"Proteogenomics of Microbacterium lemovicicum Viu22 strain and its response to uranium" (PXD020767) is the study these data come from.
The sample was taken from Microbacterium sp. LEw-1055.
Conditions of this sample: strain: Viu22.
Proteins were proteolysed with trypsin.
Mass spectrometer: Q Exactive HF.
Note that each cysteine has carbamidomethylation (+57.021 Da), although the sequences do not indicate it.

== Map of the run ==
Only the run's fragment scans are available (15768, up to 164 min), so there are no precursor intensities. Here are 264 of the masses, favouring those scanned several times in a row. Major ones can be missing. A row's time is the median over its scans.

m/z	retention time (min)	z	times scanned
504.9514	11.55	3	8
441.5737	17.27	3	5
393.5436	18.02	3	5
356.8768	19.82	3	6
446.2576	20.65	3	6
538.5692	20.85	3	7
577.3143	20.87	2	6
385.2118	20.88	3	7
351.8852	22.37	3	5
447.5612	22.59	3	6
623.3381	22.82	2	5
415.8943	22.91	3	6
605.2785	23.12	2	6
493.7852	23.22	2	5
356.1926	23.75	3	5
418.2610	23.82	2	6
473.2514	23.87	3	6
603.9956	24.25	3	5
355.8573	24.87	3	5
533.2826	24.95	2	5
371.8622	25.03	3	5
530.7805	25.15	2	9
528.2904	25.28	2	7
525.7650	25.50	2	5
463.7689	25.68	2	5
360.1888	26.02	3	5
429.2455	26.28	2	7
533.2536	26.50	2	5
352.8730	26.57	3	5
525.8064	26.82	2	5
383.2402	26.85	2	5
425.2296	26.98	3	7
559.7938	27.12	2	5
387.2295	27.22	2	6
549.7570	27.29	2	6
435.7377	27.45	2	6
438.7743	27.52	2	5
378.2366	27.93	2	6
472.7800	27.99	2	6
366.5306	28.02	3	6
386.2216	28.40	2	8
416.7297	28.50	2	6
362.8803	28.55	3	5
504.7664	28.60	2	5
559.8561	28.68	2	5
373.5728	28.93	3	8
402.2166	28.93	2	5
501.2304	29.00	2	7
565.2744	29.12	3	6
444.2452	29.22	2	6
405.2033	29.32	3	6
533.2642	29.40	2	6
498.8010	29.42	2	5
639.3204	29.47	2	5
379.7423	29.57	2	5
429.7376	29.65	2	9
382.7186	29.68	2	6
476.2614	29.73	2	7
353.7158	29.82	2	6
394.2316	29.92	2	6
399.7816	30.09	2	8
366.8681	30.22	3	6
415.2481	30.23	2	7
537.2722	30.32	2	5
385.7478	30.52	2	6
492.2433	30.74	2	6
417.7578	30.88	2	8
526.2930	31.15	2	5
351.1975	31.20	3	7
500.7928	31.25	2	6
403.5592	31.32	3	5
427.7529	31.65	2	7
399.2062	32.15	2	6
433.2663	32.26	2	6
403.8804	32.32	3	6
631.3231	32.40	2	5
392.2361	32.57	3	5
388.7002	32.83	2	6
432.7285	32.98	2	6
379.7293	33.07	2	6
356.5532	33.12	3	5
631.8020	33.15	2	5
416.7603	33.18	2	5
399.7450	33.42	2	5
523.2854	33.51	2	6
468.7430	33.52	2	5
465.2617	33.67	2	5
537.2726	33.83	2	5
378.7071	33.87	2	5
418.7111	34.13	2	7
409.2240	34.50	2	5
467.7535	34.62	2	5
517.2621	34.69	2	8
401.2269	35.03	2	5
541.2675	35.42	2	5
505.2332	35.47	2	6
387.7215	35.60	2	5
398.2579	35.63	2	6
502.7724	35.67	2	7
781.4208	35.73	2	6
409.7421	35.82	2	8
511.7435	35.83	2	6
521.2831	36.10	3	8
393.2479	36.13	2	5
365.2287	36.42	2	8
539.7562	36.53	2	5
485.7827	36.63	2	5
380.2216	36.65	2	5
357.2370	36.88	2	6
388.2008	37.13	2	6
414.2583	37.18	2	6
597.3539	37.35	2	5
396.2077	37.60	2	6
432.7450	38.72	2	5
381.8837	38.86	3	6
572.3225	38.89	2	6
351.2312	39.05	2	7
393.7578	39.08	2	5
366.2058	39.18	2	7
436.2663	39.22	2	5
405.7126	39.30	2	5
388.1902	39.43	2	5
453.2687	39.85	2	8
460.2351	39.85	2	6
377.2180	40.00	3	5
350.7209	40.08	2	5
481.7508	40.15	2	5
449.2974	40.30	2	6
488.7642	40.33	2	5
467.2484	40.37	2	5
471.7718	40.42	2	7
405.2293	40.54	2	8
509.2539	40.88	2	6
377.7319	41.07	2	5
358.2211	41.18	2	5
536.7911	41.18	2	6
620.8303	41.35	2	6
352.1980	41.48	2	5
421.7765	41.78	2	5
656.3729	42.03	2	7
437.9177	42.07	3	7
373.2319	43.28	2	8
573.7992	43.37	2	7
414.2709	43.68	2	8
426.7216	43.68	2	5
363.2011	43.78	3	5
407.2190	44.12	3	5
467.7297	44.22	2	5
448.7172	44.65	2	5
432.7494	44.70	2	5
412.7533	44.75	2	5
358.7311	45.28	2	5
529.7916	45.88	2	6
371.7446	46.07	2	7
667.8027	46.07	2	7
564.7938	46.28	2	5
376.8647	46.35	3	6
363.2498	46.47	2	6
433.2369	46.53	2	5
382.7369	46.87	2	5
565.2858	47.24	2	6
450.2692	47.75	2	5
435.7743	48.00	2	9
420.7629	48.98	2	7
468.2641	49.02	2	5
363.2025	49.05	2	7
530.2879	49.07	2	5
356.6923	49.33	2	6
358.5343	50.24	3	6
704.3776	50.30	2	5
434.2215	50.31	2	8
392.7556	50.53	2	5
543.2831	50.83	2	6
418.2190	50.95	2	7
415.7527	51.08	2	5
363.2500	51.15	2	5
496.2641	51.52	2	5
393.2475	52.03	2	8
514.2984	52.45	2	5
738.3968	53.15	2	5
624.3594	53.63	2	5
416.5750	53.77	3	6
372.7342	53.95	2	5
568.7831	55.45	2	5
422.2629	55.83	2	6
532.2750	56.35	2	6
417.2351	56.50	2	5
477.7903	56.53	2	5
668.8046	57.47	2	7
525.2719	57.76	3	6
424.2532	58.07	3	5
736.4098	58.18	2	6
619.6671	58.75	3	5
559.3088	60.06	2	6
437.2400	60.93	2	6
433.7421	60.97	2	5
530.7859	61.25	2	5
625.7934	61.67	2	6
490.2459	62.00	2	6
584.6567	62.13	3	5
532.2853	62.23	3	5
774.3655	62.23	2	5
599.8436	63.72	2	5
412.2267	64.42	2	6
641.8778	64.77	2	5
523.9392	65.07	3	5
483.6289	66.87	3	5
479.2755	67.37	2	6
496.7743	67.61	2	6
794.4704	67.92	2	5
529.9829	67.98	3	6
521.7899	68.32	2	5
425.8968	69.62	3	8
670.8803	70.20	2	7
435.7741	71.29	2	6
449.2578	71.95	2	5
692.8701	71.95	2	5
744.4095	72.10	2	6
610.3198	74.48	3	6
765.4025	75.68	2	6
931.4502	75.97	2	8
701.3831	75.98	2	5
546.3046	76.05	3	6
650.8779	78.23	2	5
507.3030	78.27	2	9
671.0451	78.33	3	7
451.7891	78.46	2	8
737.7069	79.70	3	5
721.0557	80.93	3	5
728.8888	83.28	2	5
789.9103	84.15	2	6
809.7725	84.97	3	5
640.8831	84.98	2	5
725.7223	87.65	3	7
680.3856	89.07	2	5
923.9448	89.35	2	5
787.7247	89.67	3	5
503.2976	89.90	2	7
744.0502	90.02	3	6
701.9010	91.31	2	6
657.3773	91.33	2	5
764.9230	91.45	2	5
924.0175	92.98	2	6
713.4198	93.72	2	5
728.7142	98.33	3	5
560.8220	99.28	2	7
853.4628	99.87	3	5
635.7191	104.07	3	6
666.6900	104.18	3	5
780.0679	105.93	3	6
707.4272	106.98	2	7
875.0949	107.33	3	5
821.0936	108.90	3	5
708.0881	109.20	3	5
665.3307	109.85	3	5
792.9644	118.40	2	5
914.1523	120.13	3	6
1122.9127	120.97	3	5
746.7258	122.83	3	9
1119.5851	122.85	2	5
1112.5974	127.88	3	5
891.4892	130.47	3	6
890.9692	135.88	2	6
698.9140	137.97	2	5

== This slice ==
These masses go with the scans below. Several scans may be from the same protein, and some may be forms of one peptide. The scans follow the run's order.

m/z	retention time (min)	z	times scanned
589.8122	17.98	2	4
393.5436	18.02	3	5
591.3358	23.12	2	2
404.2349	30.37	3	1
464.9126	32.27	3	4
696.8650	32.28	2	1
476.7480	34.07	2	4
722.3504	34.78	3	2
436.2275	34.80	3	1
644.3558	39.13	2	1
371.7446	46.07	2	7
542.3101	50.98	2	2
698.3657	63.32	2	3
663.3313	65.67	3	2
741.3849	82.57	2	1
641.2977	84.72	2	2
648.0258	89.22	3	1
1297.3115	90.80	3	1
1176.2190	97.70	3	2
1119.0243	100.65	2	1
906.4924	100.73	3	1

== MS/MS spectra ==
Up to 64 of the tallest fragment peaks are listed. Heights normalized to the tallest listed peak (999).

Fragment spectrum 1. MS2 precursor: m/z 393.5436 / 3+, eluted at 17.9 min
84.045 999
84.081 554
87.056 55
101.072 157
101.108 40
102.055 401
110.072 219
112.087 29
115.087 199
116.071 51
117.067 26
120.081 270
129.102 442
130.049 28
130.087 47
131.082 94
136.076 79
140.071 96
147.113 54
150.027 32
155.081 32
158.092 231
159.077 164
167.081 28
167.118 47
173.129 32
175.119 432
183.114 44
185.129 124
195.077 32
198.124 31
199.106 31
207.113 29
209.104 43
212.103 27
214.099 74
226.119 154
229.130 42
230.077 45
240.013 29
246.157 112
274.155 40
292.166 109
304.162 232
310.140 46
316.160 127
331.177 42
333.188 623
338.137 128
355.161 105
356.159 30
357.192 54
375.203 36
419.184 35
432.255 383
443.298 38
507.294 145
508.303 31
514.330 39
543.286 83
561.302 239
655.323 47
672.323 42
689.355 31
Ions assigned: imm E-H2O (84.05); imm K-NH3 (84.08); imm Q (101.07); a1 (101.11); imm E (102.06); imm R-NH3 (112.09); imm Y (136.08); y1-NH3 (158.09); y1 (175.12); y2-NH3 (229.13); y2 (246.16); b2-H2O (274.16); b2 (292.17); y3-NH3 (316.16); y3 (333.19); PQE internal (355.16); b3-H2O (375.20); y4 (432.26); y5-H2O (543.29); y5 (561.30); y6 (689.36)
Proposed peptide: KYTPQEVSAR
How sure: 0.99

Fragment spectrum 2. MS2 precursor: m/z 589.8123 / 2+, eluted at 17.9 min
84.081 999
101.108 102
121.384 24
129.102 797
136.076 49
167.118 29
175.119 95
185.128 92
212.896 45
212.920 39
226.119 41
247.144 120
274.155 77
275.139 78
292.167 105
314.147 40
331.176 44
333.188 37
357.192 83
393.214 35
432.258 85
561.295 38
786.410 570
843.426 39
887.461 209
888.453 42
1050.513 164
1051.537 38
Same neutral mass as scan 1, in a different charge state and at about the same time. The peaks in common include that scan's b2, y1, y3, y4 and y5.
Ions assigned: imm K-NH3 (84.08); a1 (101.11); imm Y (136.08); y1 (175.12); b2-H2O (274.16); b2-NH3 (275.14); b2 (292.17); y3 (333.19); b3 (393.21); y4 (432.26); y5 (561.30); y7 (786.41); y8 (887.46); y9 (1050.51)
Proposed peptide: KYTPQEVSAR
How sure: 0.99

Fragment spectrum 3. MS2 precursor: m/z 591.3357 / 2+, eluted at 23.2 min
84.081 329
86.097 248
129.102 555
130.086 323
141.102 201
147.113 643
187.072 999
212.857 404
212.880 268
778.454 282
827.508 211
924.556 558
Ions assigned: imm K-NH3 (84.08); imm L/I (86.10); y1-H2O (129.10); y1-NH3 (130.09); y1 (147.11); b2 (187.07); y8 (827.51); y9 (924.56)
Proposed peptide: ADAPASRPGVLK
How sure: 0.90

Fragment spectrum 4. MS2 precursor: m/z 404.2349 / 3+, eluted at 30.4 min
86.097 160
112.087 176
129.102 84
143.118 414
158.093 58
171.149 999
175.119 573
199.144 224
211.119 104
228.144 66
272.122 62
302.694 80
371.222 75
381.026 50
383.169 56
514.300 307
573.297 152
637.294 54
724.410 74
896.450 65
Ions assigned: imm L/I (86.10); imm R-NH3 (112.09); y1-NH3 (158.09); a2 (171.15); y1 (175.12); b2 (199.14); AR internal (228.14); VGD internal (272.12); y6 2+ (371.22); y4 (514.30); y6-NH3 (724.41); y8-NH3 (896.45)
Proposed peptide: VVVGDARPIER
How sure: 0.90

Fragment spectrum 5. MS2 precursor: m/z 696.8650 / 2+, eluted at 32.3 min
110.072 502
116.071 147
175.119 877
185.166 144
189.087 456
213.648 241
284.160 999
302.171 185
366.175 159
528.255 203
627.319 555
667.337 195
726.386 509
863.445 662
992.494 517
Ions assigned: imm H (110.07); y1 (175.12); b2 (189.09); b3-H2O (284.16); b3 (302.17); VEH internal (366.18); y4 (528.26); y5 (627.32); b6 (667.34); y6 (726.39); y7 (863.45); y8 (992.49)
Proposed peptide: STLVEHVVHTDR
How sure: 0.99

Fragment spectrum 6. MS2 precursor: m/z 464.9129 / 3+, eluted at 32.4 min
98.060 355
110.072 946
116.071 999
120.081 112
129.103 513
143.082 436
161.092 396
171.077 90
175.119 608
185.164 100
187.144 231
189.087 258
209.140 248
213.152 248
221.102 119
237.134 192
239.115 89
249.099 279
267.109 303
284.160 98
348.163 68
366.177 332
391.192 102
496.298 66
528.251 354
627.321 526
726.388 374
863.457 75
Same neutral mass as scan 5, at another charge and at about the same time. Recurring here: scan 5's b2, y1, y4, y5 and y6.
Ions assigned: imm H (110.07); a2 (161.09); b2-H2O (171.08); y1 (175.12); b2 (189.09); HV-CO internal (209.14); HT-H2O internal (221.10); HV internal (237.13); HT internal (239.12); EH-H2O internal (249.10); EH internal (267.11); b3-H2O (284.16); VEH-H2O internal (348.16); VEH internal (366.18); y3 (391.19); y4 (528.25); y5 (627.32); y6 (726.39)
Proposed peptide: STLVEHVVHTDR
How sure: 0.99

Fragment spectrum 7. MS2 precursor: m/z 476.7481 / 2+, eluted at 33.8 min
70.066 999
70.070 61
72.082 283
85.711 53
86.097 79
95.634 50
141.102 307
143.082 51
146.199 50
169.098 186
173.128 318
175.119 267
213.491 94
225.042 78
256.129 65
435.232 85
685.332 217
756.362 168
Ions assigned: imm P (70.07); imm V (72.08); PA-CO internal (141.10); PA internal (169.10); y1 (175.12); PAS internal (256.13); y3 (435.23); y5 (685.33); y6 (756.36)
Proposed peptide: VPASYPYR
How sure: 0.99

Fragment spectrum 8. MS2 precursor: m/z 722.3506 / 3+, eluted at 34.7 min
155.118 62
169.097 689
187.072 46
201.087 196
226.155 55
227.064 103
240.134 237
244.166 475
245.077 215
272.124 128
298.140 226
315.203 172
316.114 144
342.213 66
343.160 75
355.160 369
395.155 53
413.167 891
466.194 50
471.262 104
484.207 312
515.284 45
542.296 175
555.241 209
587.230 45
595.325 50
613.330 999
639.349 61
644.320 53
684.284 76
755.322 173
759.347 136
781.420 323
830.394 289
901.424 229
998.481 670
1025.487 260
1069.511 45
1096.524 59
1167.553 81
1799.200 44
Ions assigned: AP internal (169.10); DA internal (187.07); AE internal (201.09); y2-H2O (226.16); ED-H2O internal (227.06); AAP internal (240.13); y2 (244.17); ED internal (245.08); AAE internal (272.12); PAE internal (298.14); y3 (315.20); AED internal (316.11); b4 (342.21); AAAE internal (343.16); DAAP internal (355.16); PAED internal (413.17); b5 (471.26); PAEDA internal (484.21); y5 (515.28); b6 (542.30); PAEDAA internal (555.24); b7-H2O (595.33); b7 (613.33); y6 (644.32); y7 (759.35); b9 (781.42); y8 (830.39); y9 (901.42); y10 (998.48); b11 (1025.49); y11 (1069.51); b12 (1096.52); b13 (1167.55)
Proposed peptide: KAAAEAAPAEDAAPAADEAEAPK
How sure: 0.99

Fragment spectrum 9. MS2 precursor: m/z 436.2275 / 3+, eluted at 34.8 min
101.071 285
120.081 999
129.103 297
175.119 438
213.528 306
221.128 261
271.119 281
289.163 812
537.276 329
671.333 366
Ions assigned: imm Q (101.07); imm F (120.08); y1 (175.12); b2-NH3 (271.12); y3 (289.16); y5 (537.28); b6 (671.33)
Proposed peptide: MRPTQGVTFGGR
How sure: 0.90

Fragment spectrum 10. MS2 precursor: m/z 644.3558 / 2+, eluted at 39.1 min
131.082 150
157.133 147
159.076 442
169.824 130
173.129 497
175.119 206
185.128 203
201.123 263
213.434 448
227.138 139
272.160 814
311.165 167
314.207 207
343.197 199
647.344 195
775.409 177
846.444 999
Ions assigned: a2 (131.08); AL-CO internal (157.13); b2 (159.08); y1 (175.12); AL internal (185.13); b3 (272.16); b4 (343.20); y6 (647.34); y7 (775.41); y8 (846.44)
Proposed peptide: SALAVAQSSQVAR
How sure: 0.99

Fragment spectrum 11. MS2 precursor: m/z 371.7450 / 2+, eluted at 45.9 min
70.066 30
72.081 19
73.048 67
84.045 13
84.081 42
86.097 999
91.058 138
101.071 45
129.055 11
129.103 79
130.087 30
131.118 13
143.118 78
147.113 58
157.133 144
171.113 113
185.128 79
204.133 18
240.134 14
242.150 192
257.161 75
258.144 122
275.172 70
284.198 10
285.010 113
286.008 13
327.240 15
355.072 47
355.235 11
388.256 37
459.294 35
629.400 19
Ions assigned: imm Q-NH3 (84.05); imm K-NH3 (84.08); imm L/I (86.10); imm Q (101.07); y1-H2O (129.10); y1-NH3 (130.09); a2 (143.12); y1 (147.11); LA-CO internal (157.13); b2 (171.11); LA internal (185.13); IQ internal (242.15); y2-H2O (257.16); y2-NH3 (258.14); y2 (275.17); b3 (284.20); a4 (327.24); b4 (355.24); y3 (388.26); y4 (459.29); y6 (629.40)
Proposed peptide: LGLAIQK
How sure: 0.99

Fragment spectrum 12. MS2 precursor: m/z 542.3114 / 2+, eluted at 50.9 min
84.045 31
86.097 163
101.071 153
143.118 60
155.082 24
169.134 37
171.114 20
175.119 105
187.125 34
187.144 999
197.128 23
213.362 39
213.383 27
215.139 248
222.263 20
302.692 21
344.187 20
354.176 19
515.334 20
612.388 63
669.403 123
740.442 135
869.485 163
Ions assigned: imm E-H2O (84.05); imm L/I (86.10); imm Q (101.07); GP internal (155.08); y1 (175.12); a2 (187.14); b2-H2O (197.13); b2 (215.14); b3 (344.19); AGPQ internal (354.18); y4 (515.33); y5 (612.39); y6 (669.40); y7 (740.44); y8 (869.49)
Proposed peptide: TLEAGPQLVR
How sure: 0.99

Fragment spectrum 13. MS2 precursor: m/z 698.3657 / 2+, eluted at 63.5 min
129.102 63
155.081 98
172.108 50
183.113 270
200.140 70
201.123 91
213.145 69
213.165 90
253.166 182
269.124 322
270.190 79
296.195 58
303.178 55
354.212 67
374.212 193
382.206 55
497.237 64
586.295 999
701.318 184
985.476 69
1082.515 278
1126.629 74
Ions assigned: none
Proposed peptide: unknown

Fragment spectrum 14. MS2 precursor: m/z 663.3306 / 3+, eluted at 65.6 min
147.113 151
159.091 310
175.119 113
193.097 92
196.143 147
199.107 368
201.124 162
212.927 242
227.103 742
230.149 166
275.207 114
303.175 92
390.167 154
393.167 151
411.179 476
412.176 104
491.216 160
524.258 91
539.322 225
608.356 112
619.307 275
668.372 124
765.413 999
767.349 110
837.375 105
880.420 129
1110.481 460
Ions assigned: y1 (147.11); imm W (159.09); PE-CO internal (199.11); PE internal (227.10); TK internal (230.15); y2 (275.21); PEY internal (390.17); b3-H2O (393.17); b3 (411.18); PEYT internal (491.22); b4 (524.26); y4 (539.32); PEYTK internal (619.31); y5 (668.37); y6 (765.41); b6 (767.35); b7 (880.42); b9 (1110.48)
Proposed peptide: WSHIQDLDDIPEYTKK
How sure: 0.99

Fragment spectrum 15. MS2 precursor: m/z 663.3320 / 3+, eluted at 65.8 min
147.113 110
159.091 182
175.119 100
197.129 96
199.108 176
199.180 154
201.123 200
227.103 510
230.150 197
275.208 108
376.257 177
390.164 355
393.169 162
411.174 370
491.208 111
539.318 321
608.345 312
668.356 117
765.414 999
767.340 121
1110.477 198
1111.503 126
Same precursor as scan 14 and at about the same time. Shared peaks include that scan's b3, b6, b9, y1, y2, y4, y5 and y6.
Ions assigned: y1 (147.11); imm W (159.09); PE-CO internal (199.11); PE internal (227.10); TK internal (230.15); y2 (275.21); y3 (376.26); PEY internal (390.16); b3-H2O (393.17); b3 (411.17); y4 (539.32); y5 (668.36); y6 (765.41); b6 (767.34); b9 (1110.48)
Proposed peptide: WSHIQDLDDIPEYTKK
How sure: 0.99

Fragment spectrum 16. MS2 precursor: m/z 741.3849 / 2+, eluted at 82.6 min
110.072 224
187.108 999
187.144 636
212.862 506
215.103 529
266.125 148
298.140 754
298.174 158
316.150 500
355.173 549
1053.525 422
Ions assigned: imm H (110.07); a2 (187.11); b2 (215.10); HQ internal (266.13); b3-H2O (298.14); b3 (316.15); y3 (355.17); y10 (1053.53)
Proposed peptide: DVTITLDLQGAHQA
How sure: 0.90

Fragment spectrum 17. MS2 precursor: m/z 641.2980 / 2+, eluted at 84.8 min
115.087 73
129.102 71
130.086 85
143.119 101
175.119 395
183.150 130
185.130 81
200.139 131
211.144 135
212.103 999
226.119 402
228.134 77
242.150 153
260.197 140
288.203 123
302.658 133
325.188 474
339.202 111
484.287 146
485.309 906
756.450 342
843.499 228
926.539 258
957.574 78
Ions assigned: none
Proposed peptide: no confident match

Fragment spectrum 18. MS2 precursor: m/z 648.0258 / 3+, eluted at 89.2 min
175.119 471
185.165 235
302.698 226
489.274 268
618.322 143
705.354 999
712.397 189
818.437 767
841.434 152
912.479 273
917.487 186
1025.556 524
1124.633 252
Ions assigned: y1 (175.12); a2 (185.17); y4 (489.27); y5 (618.32); y6 (705.35); b6 (712.40); y7 (818.44); b7 (841.43); b8 (912.48); b9 (1025.56); b10 (1124.63)
Proposed peptide: VLDRLDEALVISEQSVR
How sure: 0.99

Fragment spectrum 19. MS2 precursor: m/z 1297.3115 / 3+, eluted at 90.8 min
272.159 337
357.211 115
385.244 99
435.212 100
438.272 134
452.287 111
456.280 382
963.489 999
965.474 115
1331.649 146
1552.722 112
Ions assigned: b3 (272.16); b4 (385.24); b5-H2O (438.27); b5 (456.28); y8 (963.49); y12 (1331.65)
Proposed peptide: AVTLALASADVSPDDVTHINAHATSTPVGDPNEYTALR
How sure: 0.60

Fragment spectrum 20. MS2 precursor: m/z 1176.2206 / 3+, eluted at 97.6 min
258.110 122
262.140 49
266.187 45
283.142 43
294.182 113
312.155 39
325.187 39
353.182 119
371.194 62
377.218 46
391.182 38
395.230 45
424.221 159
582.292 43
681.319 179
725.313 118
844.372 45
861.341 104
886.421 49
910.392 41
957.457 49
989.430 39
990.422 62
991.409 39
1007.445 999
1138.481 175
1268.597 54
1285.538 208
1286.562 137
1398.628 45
Ions assigned: none
Proposed peptide: unidentified

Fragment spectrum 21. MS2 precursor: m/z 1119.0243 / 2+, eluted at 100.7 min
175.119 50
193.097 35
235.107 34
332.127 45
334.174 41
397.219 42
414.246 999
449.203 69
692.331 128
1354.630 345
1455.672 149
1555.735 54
Ions assigned: y1 (175.12); SF internal (235.11); b3 (334.17); y4-NH3 (397.22); y4 (414.25); b4 (449.20); y6 (692.33); y12 (1354.63); y13 (1455.67)
Proposed peptide: LGYDSFVTPSTVYDYDPAAR
How sure: 0.90

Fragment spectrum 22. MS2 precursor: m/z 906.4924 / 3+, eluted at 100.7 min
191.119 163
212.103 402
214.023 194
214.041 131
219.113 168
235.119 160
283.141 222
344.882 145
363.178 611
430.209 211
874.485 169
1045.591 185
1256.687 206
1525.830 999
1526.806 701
Ions assigned: a2 (191.12); b2 (219.11); HP internal (235.12); PQH internal (363.18); b4-H2O (430.21); y8 (874.49); y12 (1256.69); y15 (1525.83)
Proposed peptide: FAQTVGLLPQHPTAPDGITVAELVSR
How sure: 0.60

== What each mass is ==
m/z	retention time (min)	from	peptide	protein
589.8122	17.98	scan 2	KYTPQEVSAR	-
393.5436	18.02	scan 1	KYTPQEVSAR	-
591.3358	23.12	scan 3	ADAPASRPGVLK	-
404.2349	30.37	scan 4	VVVGDARPIER	-
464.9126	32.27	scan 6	STLVEHVVHTDR	-
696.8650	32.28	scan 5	STLVEHVVHTDR	-
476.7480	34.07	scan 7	VPASYPYR	-
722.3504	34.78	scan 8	KAAAEAAPAEDAAPAADEAEAPK	-
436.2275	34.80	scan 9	MRPTQGVTFGGR	non-specific serine/threonine protein kinase (A0A2T7WVB1)
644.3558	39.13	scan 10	SALAVAQSSQVAR	-
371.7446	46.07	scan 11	LGLAIQK	-
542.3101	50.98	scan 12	TLEAGPQLVR	-
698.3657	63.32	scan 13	unknown	-
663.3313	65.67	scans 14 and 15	WSHIQDLDDIPEYTKK	-
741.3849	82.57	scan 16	DVTITLDLQGAHQA	-
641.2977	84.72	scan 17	unknown	-
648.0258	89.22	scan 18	VLDRLDEALVISEQSVR	-
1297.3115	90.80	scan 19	AVTLALASADVSPDDVTHINAHATSTPVGDPNEYTALR (uncertain)	-
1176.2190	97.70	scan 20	unknown	-
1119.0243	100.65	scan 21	LGYDSFVTPSTVYDYDPAAR	-
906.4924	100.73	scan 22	FAQTVGLLPQHPTAPDGITVAELVSR (uncertain)	-